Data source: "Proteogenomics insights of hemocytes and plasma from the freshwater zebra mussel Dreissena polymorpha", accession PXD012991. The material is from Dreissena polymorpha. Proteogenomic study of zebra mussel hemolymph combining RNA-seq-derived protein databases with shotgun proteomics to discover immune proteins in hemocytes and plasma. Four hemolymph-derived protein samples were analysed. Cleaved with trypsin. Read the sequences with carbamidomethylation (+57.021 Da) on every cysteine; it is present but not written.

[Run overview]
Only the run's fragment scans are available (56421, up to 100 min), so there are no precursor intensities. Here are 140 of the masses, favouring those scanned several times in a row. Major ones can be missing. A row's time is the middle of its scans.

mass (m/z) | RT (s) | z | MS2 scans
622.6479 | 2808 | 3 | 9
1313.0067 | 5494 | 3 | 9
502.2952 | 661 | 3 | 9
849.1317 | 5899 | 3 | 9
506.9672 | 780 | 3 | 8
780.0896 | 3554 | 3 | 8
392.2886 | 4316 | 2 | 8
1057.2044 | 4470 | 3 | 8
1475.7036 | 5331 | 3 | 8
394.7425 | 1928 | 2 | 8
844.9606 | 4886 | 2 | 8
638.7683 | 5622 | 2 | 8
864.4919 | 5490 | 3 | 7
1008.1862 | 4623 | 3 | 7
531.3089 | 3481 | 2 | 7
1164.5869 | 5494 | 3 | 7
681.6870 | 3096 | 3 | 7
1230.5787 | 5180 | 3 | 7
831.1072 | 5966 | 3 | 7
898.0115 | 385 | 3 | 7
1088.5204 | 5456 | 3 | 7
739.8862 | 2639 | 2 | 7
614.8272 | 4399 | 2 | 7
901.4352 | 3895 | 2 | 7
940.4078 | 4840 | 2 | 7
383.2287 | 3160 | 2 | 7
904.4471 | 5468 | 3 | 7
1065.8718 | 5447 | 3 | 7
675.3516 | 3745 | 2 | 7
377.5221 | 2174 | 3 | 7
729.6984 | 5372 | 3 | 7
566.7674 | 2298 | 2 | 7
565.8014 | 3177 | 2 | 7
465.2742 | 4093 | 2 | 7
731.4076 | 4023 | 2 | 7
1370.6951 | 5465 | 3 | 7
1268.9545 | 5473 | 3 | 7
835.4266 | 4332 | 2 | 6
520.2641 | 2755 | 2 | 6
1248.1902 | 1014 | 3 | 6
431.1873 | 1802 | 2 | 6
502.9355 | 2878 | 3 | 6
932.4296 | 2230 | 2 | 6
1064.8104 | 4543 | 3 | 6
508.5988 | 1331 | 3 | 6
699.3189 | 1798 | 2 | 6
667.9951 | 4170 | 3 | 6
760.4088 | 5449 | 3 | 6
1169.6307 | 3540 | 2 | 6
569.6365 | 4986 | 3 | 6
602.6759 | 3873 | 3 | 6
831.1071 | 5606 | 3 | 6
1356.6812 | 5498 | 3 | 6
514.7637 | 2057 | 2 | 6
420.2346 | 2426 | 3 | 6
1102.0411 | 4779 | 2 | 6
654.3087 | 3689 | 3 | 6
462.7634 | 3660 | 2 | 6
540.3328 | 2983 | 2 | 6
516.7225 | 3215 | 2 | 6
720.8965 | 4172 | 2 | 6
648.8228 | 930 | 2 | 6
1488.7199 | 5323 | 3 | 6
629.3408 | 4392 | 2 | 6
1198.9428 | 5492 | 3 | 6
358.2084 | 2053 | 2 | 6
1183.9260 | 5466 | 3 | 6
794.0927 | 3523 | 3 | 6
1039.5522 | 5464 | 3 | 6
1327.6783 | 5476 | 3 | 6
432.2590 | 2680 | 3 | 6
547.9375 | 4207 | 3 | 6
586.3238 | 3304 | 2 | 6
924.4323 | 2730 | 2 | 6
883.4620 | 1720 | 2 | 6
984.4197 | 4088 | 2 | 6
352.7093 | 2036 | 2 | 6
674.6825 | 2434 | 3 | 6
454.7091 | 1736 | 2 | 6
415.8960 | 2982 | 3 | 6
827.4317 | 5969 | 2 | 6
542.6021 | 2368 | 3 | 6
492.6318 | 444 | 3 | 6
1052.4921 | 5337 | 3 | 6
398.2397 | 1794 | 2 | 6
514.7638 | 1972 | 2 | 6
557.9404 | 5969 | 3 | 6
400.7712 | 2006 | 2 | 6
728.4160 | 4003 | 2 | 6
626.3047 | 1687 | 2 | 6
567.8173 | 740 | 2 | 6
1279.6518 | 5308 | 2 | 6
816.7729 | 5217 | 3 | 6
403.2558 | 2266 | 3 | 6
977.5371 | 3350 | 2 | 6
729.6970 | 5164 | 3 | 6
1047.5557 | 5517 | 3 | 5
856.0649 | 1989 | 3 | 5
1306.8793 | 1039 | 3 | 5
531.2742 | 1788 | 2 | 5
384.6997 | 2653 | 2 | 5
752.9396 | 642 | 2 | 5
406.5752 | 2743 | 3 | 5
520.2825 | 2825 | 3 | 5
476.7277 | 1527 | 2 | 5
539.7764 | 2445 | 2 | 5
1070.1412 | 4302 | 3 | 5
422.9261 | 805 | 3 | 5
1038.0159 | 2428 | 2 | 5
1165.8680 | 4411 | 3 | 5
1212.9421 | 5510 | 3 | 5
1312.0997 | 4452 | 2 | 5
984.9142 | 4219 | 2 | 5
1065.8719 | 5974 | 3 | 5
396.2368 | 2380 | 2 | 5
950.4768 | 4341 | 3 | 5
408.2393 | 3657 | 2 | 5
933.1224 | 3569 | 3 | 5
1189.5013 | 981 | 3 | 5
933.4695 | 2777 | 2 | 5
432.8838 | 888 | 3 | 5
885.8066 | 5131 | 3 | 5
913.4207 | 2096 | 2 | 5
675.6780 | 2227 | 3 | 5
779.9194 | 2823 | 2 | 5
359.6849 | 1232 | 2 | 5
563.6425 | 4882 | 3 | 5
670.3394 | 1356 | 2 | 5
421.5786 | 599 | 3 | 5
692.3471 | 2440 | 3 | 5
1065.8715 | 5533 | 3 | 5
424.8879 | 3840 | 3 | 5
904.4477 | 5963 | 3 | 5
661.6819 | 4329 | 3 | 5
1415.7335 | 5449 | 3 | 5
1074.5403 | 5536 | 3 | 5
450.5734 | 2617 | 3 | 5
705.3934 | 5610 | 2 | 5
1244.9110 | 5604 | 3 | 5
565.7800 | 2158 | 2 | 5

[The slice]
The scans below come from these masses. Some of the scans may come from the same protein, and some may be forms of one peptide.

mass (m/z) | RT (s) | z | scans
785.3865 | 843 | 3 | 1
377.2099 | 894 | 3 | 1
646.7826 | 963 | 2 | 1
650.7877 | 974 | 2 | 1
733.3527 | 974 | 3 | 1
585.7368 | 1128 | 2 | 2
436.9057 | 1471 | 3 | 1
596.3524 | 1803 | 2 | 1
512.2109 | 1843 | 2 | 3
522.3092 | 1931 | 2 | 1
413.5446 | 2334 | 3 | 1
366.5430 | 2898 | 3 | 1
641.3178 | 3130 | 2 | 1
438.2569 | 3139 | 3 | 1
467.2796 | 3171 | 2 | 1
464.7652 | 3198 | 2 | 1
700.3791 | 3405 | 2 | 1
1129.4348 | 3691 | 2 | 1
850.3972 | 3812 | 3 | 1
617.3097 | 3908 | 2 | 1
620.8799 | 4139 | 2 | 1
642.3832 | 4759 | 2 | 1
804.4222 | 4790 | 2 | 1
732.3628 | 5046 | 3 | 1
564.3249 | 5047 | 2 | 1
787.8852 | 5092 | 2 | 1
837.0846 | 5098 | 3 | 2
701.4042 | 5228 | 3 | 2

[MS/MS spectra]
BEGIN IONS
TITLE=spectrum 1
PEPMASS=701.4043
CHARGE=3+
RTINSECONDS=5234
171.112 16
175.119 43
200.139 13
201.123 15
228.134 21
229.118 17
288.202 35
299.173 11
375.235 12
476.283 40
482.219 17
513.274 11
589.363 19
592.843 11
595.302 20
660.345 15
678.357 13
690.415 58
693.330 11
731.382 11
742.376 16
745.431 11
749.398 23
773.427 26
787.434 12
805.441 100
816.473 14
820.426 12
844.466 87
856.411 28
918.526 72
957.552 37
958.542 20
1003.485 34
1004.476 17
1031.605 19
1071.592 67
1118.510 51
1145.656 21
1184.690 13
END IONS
Explained peaks: y7 (805.441), b7 (844.466), y8 (918.526), b9 (1071.592), y6 (690.415), y1 (175.119), y4 (476.283), b8 (957.552), y2 (288.202), b6 (773.427), internal LN (228.134), y10 (1145.656), y9 (1031.605), y5 (589.363), internal LD (229.118), b5 (660.345), internal SL (201.123), a7 (816.473), b10 (1184.690), internal LN-CO (200.139), y3 (375.235), y7-H2O (787.434), b10^2 (592.843), b4 (513.274), internal ALN (299.173), a6 (745.431)
Possible identities:
* IRNEFLALNLLDTITSLR: high
Protein: Inverted formin-2 (DPMN_113086, A0A9D4QQH9)

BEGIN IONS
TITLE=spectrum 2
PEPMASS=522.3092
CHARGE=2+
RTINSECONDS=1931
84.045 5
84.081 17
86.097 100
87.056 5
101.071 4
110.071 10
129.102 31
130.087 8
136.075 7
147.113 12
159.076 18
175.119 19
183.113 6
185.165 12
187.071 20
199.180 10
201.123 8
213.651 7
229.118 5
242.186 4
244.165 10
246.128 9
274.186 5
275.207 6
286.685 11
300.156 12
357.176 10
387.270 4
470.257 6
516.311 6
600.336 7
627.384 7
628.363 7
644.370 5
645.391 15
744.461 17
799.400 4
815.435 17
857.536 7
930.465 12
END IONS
Explained peaks: L/I immonium (86.097), y1-H2O (129.102), b2 (187.071), a2 (159.076), K-NH3 immonium (84.081), y6 (744.461), y5 (645.391), b3 (300.156), y1 (147.113), internal VQE (357.176), y1-NH3 (130.087), y7 (857.536), y5-H2O (627.384), y5-NH3 (628.363), y2 (275.207), internal LVQE (470.257), E-H2O immonium (84.045), internal IK (242.186), Q immonium (101.071)
Possible identities:
* DALVQEIKK: high
Protein: histidine--tRNA ligase (DPMN_108081, A0A9D4K8E4)

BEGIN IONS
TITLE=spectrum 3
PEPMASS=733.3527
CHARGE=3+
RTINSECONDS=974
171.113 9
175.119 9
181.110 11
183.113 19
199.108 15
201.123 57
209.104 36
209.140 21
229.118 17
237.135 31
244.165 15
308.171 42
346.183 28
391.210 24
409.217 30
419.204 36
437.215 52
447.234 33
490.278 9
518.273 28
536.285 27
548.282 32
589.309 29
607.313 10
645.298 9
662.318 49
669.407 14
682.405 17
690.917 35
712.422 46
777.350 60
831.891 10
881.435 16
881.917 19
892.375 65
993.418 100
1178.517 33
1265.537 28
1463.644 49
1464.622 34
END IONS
Explained peaks: y9 (993.418), y8 (892.375), y7 (777.350), a2 (201.123), b4 (437.215), y6 (662.318), y14 (1463.644), internal VAH (308.171), internal AH (209.104), b4-H2O (419.204), y11 (1178.517), y4 (447.234), y5 (548.282), internal HV (237.135), a4 (409.217), b6-H2O (589.309), y12 (1265.537), y3 (346.183), b5-H2O (518.273), b5 (536.285), internal HV-CO (209.140), b2 (229.118), y17^2 (881.435), internal PT (199.108), internal AH-CO (181.110), b6 (607.313), y16^2 (831.891), internal VA (171.113), y1 (175.119), y6-NH3 (645.298)
Possible identities:
* EVAHVAKPTSGQTDDNTTGNR: high
Protein: Inverted formin-2 (DPMN_113086, A0A9D4QQH9)

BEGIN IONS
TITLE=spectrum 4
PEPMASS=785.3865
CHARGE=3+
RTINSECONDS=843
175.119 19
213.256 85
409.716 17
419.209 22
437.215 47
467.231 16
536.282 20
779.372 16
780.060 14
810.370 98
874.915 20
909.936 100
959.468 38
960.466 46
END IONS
Relative to scan 3, this peptide measures about 156.10 Da heavier. Recurring here: that scan's b4, b5 and y1. Shifted by that mass, divided by the ion's charge: that scan's y16^2 to 909.936 (y17^2 here), y17^2 to 959.468 (y18^2 here).
Explained peaks: y17^2 (909.936), y15^2 (810.370), b4 (437.215), y18^2 (959.468), b4-H2O (419.209), b5 (536.282), y1 (175.119), y7^2 (409.716), prec-H2O^3 (779.372), y8^2 (467.231)
Possible identities:
* EVAHVAKPTSGQTDDNTTGNRR: fairly high
Protein: Inverted formin-2 (DPMN_113086, A0A9D4QQH9)

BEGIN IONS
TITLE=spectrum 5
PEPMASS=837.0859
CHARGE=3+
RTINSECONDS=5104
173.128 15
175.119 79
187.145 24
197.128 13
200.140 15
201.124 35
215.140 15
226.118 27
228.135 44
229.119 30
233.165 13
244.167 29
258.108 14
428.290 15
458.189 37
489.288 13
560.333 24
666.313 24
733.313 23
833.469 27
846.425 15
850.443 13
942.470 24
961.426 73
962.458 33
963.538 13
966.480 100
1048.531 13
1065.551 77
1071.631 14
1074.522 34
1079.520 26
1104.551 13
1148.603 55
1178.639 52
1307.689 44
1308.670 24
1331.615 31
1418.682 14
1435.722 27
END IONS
Explained peaks: y7 (966.480), y1 (175.119), y8 (1065.551), b8 (961.426), y9 (1178.639), y10 (1307.689), b4 (458.189), internal LD-CO (201.124), b9 (1074.522), b11 (1331.615), internal LD (229.119), y11 (1435.722), b11^2 (666.313), y4 (560.333), b6 (733.313), y11-NH3 (1418.682), internal QE (258.108), y3 (489.288), y8-NH3 (1048.531)
Possible identities:
* (+42.01)-GDKDFQLDLQELVENYAWKR: high
Protein: Uncharacterized protein (DPMN_143675, A0A9D4GE57)

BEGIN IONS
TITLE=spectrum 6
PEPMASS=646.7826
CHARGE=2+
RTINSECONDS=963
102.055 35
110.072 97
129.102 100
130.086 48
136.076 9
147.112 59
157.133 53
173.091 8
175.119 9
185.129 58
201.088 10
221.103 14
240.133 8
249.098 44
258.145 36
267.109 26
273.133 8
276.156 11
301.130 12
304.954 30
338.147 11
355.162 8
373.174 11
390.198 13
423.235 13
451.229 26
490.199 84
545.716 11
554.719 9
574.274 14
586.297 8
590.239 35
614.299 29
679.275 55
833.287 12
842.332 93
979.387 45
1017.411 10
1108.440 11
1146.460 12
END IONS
Explained peaks: y1-H2O (129.102), H immonium (110.072), y6 (842.332), y7^2 (490.199), y1 (147.112), b2 (185.129), y5 (679.275), a2 (157.133), y1-NH3 (130.086), y7 (979.387), internal EH-H2O (249.098), y2-H2O (258.145), y9^2 (590.239), E immonium (102.055), b5 (614.299), b4 (451.229), internal EH (267.109), y3 (390.198), a4 (423.235), b9 (1146.460), internal HY (301.130), y8-H2O^2 (545.716), y2 (276.156), internal AEH (338.147), y3-NH3 (373.174), y8 (1108.440), internal AE (201.088), b8 (1017.411), y8^2 (554.719), Y immonium (136.076), internal AE-CO (173.091), a5 (586.297), internal HY-CO (273.133)
Possible identities:
* LAEHYCENEK: high
Protein: Inverted formin-2 (DPMN_113086, A0A9D4QQH9)

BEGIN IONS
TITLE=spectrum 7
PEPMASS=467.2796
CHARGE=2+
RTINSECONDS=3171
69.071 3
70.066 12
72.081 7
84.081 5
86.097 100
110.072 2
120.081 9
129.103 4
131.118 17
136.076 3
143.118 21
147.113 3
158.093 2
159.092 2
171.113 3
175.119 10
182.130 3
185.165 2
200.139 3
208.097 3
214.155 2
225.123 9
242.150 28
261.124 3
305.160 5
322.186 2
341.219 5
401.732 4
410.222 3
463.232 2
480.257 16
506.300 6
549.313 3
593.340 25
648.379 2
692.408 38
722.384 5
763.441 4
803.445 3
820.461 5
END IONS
Explained peaks: L/I immonium (86.097), y6 (692.408), b2 (242.150), y5 (593.340), internal IG-CO (143.118), y4 (480.257), y1 (175.119), b2-NH3 (225.123), F immonium (120.081), V immonium (72.081), b3 (341.219), y2-NH3 (305.160), y7 (820.461), y7-H2O^2 (401.732), internal IG (171.113), y7-NH3 (803.445), y1-NH3 (158.093), y2 (322.186), y4-NH3 (463.232), a2 (214.155)
Possible identities:
* IQVIGTFR: high
Protein: DNA replication licensing factor MCM3 (DPMN_068947, A0A9D3Z3D3)

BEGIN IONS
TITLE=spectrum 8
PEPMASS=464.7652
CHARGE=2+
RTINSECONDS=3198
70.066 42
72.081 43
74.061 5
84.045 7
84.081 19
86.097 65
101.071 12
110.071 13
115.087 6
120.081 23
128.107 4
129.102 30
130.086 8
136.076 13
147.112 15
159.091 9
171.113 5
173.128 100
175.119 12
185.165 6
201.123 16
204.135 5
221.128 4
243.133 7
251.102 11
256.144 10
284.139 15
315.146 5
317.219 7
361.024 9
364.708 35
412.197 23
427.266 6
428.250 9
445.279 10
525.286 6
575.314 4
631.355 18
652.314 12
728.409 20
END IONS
Explained peaks: -
Possible identities: unknown

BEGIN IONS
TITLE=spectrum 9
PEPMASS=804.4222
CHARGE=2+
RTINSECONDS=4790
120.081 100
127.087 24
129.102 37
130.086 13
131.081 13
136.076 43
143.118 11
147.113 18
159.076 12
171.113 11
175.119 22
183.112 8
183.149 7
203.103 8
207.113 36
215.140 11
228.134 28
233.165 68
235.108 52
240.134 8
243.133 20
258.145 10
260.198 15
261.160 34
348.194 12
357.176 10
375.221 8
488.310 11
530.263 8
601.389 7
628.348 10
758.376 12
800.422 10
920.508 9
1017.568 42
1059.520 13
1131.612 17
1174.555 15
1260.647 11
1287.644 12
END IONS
Explained peaks: b2 (235.108), Y immonium (136.076), y9 (1017.568), y1-H2O (129.102), a2 (207.113), y1 (147.113), y10 (1131.612), y2 (260.198), y1-NH3 (130.086), b3 (348.194), y4 (488.310), y11 (1260.647), internal LEN (357.176), y8 (920.508), y3 (375.221), internal PTSMI (530.263), y5 (601.389)
Possible identities:
* AYLENPTSMILDLK: high
Protein: Dihydrolipoamide acetyltransferase component of pyruvate dehydrogenase complex (DPMN_092180, A0A9D4L3F9)

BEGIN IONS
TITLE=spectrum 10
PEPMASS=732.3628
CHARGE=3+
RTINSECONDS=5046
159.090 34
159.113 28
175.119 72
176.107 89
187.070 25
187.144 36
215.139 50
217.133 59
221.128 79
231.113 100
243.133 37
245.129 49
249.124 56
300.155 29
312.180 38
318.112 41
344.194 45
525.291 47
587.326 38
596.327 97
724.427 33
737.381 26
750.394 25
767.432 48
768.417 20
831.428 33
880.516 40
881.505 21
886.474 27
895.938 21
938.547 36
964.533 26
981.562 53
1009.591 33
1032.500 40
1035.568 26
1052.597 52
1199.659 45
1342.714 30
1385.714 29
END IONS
Explained peaks: b2-H2O (231.113), y5 (596.327), a2 (221.128), y1 (175.119), b2 (249.124), y8 (981.562), y9 (1052.597), internal TL (215.139), y6 (767.432), y4 (525.291), b3-H2O (344.194), y10 (1199.659), internal EGM (318.112), y7 (880.516), y2 (312.180), internal LE (243.133), internal TL-CO (187.144), y12 (1385.714), internal LEG (300.155), y8-NH3 (964.533), y9-NH3 (1035.568), internal EG (187.070), y6-NH3 (750.394)
Possible identities:
* FTLEGMMGEFATLK(+43.01)ANVHR: fairly high
Protein: Inverted formin-2 (DPMN_113086, A0A9D4QQH9)

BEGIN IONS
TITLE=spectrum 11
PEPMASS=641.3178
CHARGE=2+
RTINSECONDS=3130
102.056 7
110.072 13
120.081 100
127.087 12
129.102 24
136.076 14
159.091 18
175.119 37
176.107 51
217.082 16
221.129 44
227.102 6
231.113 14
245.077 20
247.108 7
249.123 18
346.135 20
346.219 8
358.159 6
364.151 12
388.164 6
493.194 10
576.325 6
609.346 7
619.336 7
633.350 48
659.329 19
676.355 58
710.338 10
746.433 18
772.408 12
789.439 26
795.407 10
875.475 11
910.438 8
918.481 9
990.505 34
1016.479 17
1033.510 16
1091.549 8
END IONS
Explained peaks: F immonium (120.081), y5 (676.355), a2 (221.129), y1 (175.119), y6 (789.439), internal DE (245.077), y5-NH3 (659.329), b2 (249.123), y8-NH3 (1016.479), y8 (1033.510), internal TD (217.082), b2-H2O (231.113), b3 (364.151), y6-NH3 (772.408), b4 (493.194), y7 (918.481), y2 (346.219), E immonium (102.056), y4 (619.336), internal DEL (358.159)
Possible identities:
* FTDELGCIK(+43.01)R: fairly high
Protein: Uncharacterized protein (DPMN_143675, A0A9D4GE57)

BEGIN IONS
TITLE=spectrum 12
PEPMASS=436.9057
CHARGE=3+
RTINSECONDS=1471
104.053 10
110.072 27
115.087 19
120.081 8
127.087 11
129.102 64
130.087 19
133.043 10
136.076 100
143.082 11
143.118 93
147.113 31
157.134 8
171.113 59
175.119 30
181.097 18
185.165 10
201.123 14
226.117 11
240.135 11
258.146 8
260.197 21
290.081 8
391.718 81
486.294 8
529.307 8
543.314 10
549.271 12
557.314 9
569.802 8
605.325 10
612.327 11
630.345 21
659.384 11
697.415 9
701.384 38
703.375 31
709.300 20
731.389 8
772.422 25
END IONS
Explained peaks: a2 (143.118), y6^2 (391.718), b2 (171.113), y1 (175.119), y10^2 (605.325), y4 (557.314), y9^2 (569.802)
Possible identities:
* VALQDPQPERR: high
Protein: SERRATE/Ars2 N-terminal domain-containing protein (DPMN_101523, A0A9D4LIX3)
Further peaks fit a co-eluting peptide: VAASGPELK, charge 2, m/z 436.25; its peaks: y1 (147.113), y2 (260.197), y4 (486.294), y5 (543.314), y6 (630.345), y7 (701.384), y8 (772.422)

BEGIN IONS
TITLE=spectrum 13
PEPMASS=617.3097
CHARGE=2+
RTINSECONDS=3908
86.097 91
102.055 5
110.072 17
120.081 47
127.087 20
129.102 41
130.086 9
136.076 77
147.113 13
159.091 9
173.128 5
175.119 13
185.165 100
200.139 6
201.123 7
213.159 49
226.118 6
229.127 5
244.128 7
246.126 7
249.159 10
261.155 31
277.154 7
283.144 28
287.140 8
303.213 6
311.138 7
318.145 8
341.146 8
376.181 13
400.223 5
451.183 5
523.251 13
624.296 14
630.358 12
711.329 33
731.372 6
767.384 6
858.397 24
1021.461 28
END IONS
Explained peaks: a2 (185.165), L/I immonium (86.097), Y immonium (136.076), b2 (213.159), F immonium (120.081), y1-H2O (129.102), y6 (711.329), y2 (261.155), internal YF-CO (283.144), y8 (1021.461), y7 (858.397), y5 (624.296), y4 (523.251), y1 (147.113), y3 (376.181), internal LY-CO (249.159), y1-NH3 (130.086), y2-NH3 (244.128), internal LY (277.154), internal YF (311.138), internal STFD (451.183)
Possible identities:
* VLYFSTFDNK: high
Protein: Uncharacterized protein (DPMN_143675, A0A9D4GE57)

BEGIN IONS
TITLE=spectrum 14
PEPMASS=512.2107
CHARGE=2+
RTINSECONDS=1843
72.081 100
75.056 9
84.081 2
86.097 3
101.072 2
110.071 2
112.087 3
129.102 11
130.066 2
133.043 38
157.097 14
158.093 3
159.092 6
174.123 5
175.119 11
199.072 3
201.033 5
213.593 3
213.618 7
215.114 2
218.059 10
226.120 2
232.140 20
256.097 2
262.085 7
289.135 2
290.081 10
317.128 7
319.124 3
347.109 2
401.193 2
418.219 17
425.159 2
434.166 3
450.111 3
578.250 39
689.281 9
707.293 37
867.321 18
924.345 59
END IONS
Explained peaks: -
Possible identities: not identified

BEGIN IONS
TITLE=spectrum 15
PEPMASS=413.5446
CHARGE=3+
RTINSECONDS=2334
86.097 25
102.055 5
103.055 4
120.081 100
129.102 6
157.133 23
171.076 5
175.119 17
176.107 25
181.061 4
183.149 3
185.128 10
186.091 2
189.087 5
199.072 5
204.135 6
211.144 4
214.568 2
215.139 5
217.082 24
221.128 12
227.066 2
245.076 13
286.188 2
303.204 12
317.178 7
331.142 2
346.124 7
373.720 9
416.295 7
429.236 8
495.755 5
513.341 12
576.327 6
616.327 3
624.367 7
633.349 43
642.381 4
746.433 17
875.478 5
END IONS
Compared with scan 11, this peptide measures about 43.01 Da lighter. Shared peaks include that scan's y1. Shifted by that mass: scan 11's y4 to 576.327, y5 to 633.349, y6 to 746.433, y7 to 875.478.
Explained peaks: F immonium (120.081), y5 (633.349), L/I immonium (86.097), internal TD (217.082), y6 (746.433), y1 (175.119), internal DE (245.076), a2 (221.128), y6^2 (373.720), y7-H2O^2 (429.236), y5^2 (317.178), y3 (416.295), internal TDE (346.124), y4 (576.327), y8^2 (495.755), internal TD-CO (189.087), internal TD-H2O (199.072), E immonium (102.055), y7 (875.478), y5-NH3 (616.327), y2-NH3 (286.188), internal LGC (331.142), internal DE-H2O (227.066)
Possible identities:
* FTDELGCIKR: high
Protein: Uncharacterized protein (DPMN_143675, A0A9D4GE57)

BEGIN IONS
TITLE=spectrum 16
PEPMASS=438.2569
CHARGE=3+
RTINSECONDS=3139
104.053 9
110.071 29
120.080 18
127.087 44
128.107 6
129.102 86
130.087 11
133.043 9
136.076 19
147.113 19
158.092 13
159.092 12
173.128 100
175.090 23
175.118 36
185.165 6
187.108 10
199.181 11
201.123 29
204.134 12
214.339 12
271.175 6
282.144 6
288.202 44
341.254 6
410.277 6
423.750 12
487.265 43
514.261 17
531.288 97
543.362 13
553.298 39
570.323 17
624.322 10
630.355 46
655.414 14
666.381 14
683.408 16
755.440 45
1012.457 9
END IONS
Explained peaks: y4 (531.288), y5 (630.355), y2 (288.202), b5-NH3 (553.298), y1 (175.118), y4-NH3 (514.261), b5 (570.323), b6 (683.408), a6 (655.414), b6-NH3 (666.381), y1-NH3 (158.092), y2-NH3 (271.175), b3 (341.254)
Possible identities:
* KIVDNIVNEIR: high
Protein: Inverted formin-2 (DPMN_113086, A0A9D4QQH9)

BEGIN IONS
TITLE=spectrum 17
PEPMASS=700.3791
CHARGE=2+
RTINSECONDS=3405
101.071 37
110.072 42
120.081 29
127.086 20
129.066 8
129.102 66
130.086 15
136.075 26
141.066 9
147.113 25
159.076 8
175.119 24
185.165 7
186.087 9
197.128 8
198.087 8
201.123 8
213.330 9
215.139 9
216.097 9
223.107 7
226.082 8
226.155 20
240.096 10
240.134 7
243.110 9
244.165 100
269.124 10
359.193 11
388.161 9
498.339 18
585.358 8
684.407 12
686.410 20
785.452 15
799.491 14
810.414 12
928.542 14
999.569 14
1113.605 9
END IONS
Explained peaks: y2 (244.165), y1-H2O (129.102), Q immonium (101.071), y1 (147.113), y2-H2O (226.155), y6 (686.410), y1-NH3 (130.086), y9 (999.569), y7 (799.491), y8 (928.542), y3 (359.193), b3-H2O (269.124), y10 (1113.605), b2-H2O (141.066), b2 (159.076), y5 (585.358)
Possible identities:
* ASQNAEITLLDPK: fairly high
Protein: Inverted formin-2 (DPMN_113086, A0A9D4QQH9)

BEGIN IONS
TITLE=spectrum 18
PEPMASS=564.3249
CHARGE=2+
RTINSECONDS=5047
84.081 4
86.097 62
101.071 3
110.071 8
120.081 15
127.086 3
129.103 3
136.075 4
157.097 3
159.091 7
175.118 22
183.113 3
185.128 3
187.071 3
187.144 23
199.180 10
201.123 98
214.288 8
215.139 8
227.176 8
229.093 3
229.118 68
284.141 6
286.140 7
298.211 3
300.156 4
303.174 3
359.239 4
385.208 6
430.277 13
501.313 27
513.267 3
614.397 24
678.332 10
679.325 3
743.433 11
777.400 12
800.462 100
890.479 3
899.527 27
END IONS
Explained peaks: y8 (800.462), a2 (201.123), b2 (229.118), L/I immonium (86.097), y5 (501.313), y9 (899.527), y6 (614.397), y1 (175.118), y4 (430.277), y7 (743.433), internal VGE (286.140), b4 (385.208), y3 (359.239), internal GEL (300.156), internal VG-CO (129.103), internal GE (187.071), internal VG (157.097), internal LA (185.128)
Possible identities:
* DLVGELAAAIR: high
Protein: alpha-L-fucosidase (DPMN_150076, A0A9D4J5Y6)

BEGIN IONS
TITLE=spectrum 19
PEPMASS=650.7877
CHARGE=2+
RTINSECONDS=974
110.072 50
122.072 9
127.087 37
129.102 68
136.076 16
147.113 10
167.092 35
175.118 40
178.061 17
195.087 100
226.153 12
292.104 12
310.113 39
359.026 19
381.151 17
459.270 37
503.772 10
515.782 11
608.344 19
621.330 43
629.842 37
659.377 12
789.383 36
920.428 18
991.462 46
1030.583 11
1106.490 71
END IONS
Explained peaks: b2 (195.087), y10 (1106.490), H immonium (110.072), y9 (991.462), y1 (175.118), b3 (310.113), y4 (459.270), y7 (789.383), a2 (167.092), y8 (920.428), b4 (381.151), b3-H2O (292.104)
Possible identities:
* GHDAMSQDNVAR: high
Protein: DNA replication licensing factor MCM3 (DPMN_068947, A0A9D3Z3D3)

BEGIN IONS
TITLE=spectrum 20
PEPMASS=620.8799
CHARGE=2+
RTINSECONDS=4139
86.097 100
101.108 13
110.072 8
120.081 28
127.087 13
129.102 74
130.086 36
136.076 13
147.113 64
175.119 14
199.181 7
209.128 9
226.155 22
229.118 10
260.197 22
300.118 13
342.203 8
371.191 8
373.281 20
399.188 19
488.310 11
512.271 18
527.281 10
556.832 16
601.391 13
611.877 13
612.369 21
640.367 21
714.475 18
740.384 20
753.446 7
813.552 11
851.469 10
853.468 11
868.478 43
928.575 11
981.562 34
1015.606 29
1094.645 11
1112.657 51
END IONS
Explained peaks: L/I immonium (86.097), y1-H2O (129.102), y1 (147.113), y10 (1112.657), b8 (868.478), y1-NH3 (130.086), b9 (981.562), y9 (1015.606), b2 (226.155), y2 (260.197), prec-NH3^2 (612.369), b6 (640.367), y3 (373.281), internal PSDV (399.188), internal PSDVI (512.271), y6 (714.475), y10^2 (556.832), internal PSD (300.118), prec-H2O^2 (611.877), y5 (601.391), a1 (101.108), b10 (1094.645), y8 (928.575), y4 (488.310), y7 (813.552), internal ID (229.118), b5 (527.281), b2-NH3 (209.128), internal IID (342.203), b7 (753.446)
Possible identities:
* KPSDVIIDLIK: high
Protein: Inverted formin-2 (DPMN_113086, A0A9D4QQH9)

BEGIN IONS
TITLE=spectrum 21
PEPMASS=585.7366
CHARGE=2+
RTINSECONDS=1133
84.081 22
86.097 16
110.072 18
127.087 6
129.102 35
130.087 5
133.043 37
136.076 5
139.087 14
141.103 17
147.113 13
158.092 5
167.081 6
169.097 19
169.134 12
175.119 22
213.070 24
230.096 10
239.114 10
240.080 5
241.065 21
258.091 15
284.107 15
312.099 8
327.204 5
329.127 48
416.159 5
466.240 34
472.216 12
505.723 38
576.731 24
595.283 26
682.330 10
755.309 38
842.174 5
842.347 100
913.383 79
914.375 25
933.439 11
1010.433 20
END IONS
Explained peaks: y7 (842.347), y8 (913.383), b3 (329.127), y9^2 (505.723), y6 (755.309), a1 (133.043), y4 (466.240), y5 (595.283), prec-H2O^2 (576.731), y1 (175.119), y9 (1010.433), internal PA (169.097), internal PA-CO (141.103), b2 (258.091), a2 (230.096), b2-H2O (240.080), Y immonium (136.076), b4 (416.159), y1-NH3 (158.092)
Possible identities:
* CPASCEGYAR: medium

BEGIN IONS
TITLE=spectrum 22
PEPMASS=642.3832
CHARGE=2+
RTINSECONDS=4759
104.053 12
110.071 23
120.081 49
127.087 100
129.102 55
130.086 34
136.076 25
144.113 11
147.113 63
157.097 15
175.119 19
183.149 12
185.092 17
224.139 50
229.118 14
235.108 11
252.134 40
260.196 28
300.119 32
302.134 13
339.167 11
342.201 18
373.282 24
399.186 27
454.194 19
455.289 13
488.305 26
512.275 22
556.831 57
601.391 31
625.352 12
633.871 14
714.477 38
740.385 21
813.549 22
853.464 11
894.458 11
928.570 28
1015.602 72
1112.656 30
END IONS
Against scan 20, the neutral mass is about 43.01 Da heavier. The peaks in common include that scan's y4, y5, y6, y7, y8, y9, y10 and y10^2.
Explained peaks: y9 (1015.602), y1 (147.113), y10^2 (556.831), y1-H2O (129.102), b2-NH3 (252.134), y6 (714.477), y1-NH3 (130.086), internal PSD (300.119), y5 (601.391), y10 (1112.656), y8 (928.570), y2 (260.196), internal PSDV (399.186), y4 (488.305), y3 (373.282), internal PSDVI (512.275), y7 (813.549), b4-NH3 (454.194), internal IID (342.201), internal PS (185.092), internal PS-CO (157.097), prec-NH3^2 (633.871), internal ID (229.118), internal IIDL (455.289), internal SDV (302.134), internal PSDVII (625.352), a1 (144.113), b8-NH3 (894.458), b3-NH3 (339.167)
Possible identities:
* K(+43.01)PSDVIIDLIK: fairly high
Protein: Inverted formin-2 (DPMN_113086, A0A9D4QQH9)

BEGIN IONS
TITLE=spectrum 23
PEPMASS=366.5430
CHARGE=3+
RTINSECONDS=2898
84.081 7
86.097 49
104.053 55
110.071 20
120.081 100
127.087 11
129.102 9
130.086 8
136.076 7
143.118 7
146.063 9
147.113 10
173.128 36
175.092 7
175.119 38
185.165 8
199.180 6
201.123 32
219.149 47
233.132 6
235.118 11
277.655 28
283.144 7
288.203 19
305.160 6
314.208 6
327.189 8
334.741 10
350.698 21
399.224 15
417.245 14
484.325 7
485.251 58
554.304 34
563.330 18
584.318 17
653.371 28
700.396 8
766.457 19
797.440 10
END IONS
Explained peaks: M immonium (104.053), L/I immonium (86.097), y1 (175.119), y4 (554.304), y4^2 (277.655), y5 (653.371), H immonium (110.071), y6 (766.457), y2 (288.203), y3 (417.245), y5^2 (327.189), internal SLL (314.208)
Possible identities:
* MSLLVHELR: high
Protein: Inverted formin-2 (DPMN_113086, A0A9D4QQH9)

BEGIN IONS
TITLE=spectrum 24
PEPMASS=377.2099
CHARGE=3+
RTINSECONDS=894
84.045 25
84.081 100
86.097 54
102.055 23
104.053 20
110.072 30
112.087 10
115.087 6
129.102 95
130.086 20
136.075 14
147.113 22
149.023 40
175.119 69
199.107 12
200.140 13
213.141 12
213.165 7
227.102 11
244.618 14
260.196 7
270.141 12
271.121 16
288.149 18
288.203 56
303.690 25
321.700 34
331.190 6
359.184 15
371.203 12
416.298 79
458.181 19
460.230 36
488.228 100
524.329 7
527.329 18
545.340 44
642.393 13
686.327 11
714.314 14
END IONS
Explained peaks: K-NH3 immonium (84.081), b4 (488.228), y3 (416.298), y1 (175.119), y2 (288.203), L/I immonium (86.097), y4 (545.340), a4 (460.230), y5^2 (321.700), E-H2O immonium (84.045), E immonium (102.055), M immonium (104.053), y4-H2O (527.329), b2 (288.149), b2-NH3 (271.121), b3 (359.184), b4^2 (244.618), y3-NH3^2 (200.140), y5 (642.393), prec-H2O^3 (371.203), b2-H2O (270.141), internal EP-CO (199.107), internal EP (227.102), R-NH3 immonium (112.087), a3 (331.190)
Possible identities:
* MRAEPEKIR: high
Protein: Clathrin light chain (DPMN_021210, A0A9D4NMH8)

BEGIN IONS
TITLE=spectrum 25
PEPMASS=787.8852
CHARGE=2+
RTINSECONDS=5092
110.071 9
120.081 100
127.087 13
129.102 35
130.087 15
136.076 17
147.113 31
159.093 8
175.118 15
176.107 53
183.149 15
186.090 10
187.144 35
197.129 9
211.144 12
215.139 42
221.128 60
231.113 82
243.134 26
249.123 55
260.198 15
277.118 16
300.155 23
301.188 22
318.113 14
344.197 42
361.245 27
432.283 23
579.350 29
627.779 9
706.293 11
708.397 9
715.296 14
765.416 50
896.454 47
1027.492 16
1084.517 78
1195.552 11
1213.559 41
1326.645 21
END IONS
Relative to scan 10, this peptide measures about 620.31 Da lighter. The peaks in common include scan 10's b2. Moved by the same mass: scan 10's y7 to 260.198 (y2 here), y8 to 361.245 (y3 here), y9 to 432.283 (y4 here), y10 to 579.350 (y5 here), y12 to 765.416 (y7 here).
Explained peaks: F immonium (120.081), b2-H2O (231.113), y10 (1084.517), a2 (221.128), b2 (249.123), y7 (765.416), y8 (896.454), b3-H2O (344.197), internal TL (215.139), y11 (1213.559), internal TL-CO (187.144), y1-H2O (129.102), y1 (147.113), y5 (579.350), y3 (361.245), internal LE (243.134), internal LEG (300.155), y4 (432.283), y12 (1326.645), internal EF (277.118), y9 (1027.492), y2 (260.198), y1-NH3 (130.087), internal EGM (318.113), y11-H2O (1195.552), y6 (708.397), internal TL-H2O (197.129)
Possible identities:
* FTLEGMMGEFATLK: high
Protein: Inverted formin-2 (DPMN_113086, A0A9D4QQH9)

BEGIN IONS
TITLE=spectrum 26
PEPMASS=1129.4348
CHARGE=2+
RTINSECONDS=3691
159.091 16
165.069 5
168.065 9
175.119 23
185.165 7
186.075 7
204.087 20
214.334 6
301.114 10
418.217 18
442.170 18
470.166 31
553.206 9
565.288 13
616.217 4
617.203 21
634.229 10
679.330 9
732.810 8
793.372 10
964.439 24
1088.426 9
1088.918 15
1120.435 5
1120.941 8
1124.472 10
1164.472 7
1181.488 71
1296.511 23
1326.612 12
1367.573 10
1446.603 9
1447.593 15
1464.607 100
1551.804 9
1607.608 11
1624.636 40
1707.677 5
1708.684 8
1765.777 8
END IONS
Explained peaks: y13 (1464.607), y10 (1181.488), y14 (1624.636), b4-NH3 (470.166), y8 (964.439), y1 (175.119), y11 (1296.511), b5-NH3 (617.203), y3 (418.217), W immonium (159.091), y13-NH3 (1447.593), y4 (565.288), y14-NH3 (1607.608), y9 (1124.472), b3 (301.114), b5 (634.229), y6 (793.372), y5 (679.330), y13-H2O (1446.603), y13^2 (732.810), prec-H2O^2 M+1 (1120.941), y15-CH4SO M+1 (1708.684), y10-NH3 (1164.472), prec-H2O^2 (1120.435), y15-CH4SO (1707.677), b5-H2O (616.217)
Possible identities:
* QGDWM(+15.99)CPADGCGNNNFGWR: high
Protein: RNA-binding protein cabeza-like (DPMN_001584, A0A9D4RT09)

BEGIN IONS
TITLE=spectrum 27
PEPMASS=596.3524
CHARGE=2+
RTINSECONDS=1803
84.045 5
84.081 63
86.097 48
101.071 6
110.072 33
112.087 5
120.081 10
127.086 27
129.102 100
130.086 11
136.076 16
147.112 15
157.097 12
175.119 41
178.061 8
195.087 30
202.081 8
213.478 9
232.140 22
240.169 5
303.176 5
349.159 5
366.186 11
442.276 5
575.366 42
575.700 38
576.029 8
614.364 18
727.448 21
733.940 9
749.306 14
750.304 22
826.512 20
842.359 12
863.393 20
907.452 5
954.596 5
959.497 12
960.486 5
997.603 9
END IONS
Explained peaks: L/I immonium (86.097), y1 (175.119), H immonium (110.072), b2 (195.087), y7 (727.448), y8 (826.512), y6 (614.364), b3 (366.186), y9 (997.603), b3-NH3 (349.159), y4 (442.276), R-NH3 immonium (112.087)
Possible identities:
* GHK(+43.01)VLATPAVR: fairly high
Protein: Dihydrolipoamide acetyltransferase component of pyruvate dehydrogenase complex (DPMN_092180, A0A9D4L3F9)

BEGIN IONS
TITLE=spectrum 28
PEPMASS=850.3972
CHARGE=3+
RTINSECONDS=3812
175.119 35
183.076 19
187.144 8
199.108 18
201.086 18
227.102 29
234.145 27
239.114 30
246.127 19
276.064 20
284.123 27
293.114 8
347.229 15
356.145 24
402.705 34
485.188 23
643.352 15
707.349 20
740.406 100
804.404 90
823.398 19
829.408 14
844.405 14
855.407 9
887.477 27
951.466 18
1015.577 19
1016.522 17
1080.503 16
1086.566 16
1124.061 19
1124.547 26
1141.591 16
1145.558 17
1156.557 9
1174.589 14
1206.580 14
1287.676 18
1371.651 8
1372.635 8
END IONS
Explained peaks: -
Possible identities: none found

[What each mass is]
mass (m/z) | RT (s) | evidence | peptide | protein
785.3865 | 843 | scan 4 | EVAHVAKPTSGQTDDNTTGNRR | Inverted formin-2 (A0A9D4QQH9)
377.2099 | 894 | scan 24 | MRAEPEKIR | Clathrin light chain (A0A9D4NMH8)
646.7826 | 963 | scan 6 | LAEHYCENEK | Inverted formin-2 (A0A9D4QQH9)
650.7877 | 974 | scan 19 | GHDAMSQDNVAR | DNA replication licensing factor MCM3 (A0A9D3Z3D3)
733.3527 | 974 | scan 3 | EVAHVAKPTSGQTDDNTTGNR | Inverted formin-2 (A0A9D4QQH9)
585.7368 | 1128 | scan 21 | CPASCEGYAR (uncertain) | -
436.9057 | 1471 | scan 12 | VALQDPQPERR | SERRATE/Ars2 N-terminal domain-containing protein (A0A9D4LIX3)
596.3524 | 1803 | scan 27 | GHK(+43.01)VLATPAVR | Dihydrolipoamide acetyltransferase component of pyruvate dehydrogenase complex (A0A9D4L3F9)
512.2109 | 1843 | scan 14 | unknown | -
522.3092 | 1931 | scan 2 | DALVQEIKK | histidine--tRNA ligase (A0A9D4K8E4)
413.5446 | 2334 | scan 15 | FTDELGCIKR | Uncharacterized protein (A0A9D4GE57)
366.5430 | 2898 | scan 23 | MSLLVHELR | Inverted formin-2 (A0A9D4QQH9)
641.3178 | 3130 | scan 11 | FTDELGCIK(+43.01)R | Uncharacterized protein (A0A9D4GE57)
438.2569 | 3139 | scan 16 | KIVDNIVNEIR | Inverted formin-2 (A0A9D4QQH9)
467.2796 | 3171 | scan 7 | IQVIGTFR | DNA replication licensing factor MCM3 (A0A9D3Z3D3)
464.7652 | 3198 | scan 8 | unknown | -
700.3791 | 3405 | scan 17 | ASQNAEITLLDPK | Inverted formin-2 (A0A9D4QQH9)
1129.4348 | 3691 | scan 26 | QGDWM(+15.99)CPADGCGNNNFGWR | RNA-binding protein cabeza-like (A0A9D4RT09)
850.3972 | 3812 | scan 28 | unknown | -
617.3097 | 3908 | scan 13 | VLYFSTFDNK | Uncharacterized protein (A0A9D4GE57)
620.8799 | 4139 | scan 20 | KPSDVIIDLIK | Inverted formin-2 (A0A9D4QQH9)
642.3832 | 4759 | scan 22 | K(+43.01)PSDVIIDLIK | Inverted formin-2 (A0A9D4QQH9)
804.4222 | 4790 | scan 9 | AYLENPTSMILDLK | Dihydrolipoamide acetyltransferase component of pyruvate dehydrogenase complex (A0A9D4L3F9)
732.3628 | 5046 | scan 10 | FTLEGMMGEFATLK(+43.01)ANVHR | Inverted formin-2 (A0A9D4QQH9)
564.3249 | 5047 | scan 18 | DLVGELAAAIR | alpha-L-fucosidase (A0A9D4J5Y6)
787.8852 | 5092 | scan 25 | FTLEGMMGEFATLK | Inverted formin-2 (A0A9D4QQH9)
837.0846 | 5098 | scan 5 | (+42.01)-GDKDFQLDLQELVENYAWKR | Uncharacterized protein (A0A9D4GE57)
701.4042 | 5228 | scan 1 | IRNEFLALNLLDTITSLR | Inverted formin-2 (A0A9D4QQH9)

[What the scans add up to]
- Scans 1, 3, 4, 6, 10, 16, 17, 20, 22, 23 and 25: 10 peptides of Inverted formin-2 (DPMN_113086, A0A9D4QQH9). These scans cover residues 424-432, 463-480, 764-798, 812-822, 994-1012, 1056-1065 and 1127-1137 of its 1162 residues.
- Scans 5, 11, 13 and 15: 3 peptides of Uncharacterized protein (DPMN_143675, A0A9D4GE57). These scans cover residues 2-31 and 72-81 of its 281 residues.
- Scans 7 and 19: 2 peptides of DNA replication licensing factor MCM3 (DPMN_068947, A0A9D3Z3D3). These scans cover residues 236-243 and 600-611 of its 691 residues.
- Scans 9 and 27: 2 peptides of Dihydrolipoamide acetyltransferase component of pyruvate dehydrogenase complex (DPMN_092180, A0A9D4L3F9). These scans cover residues 149-159 and 464-477 of its 477 residues.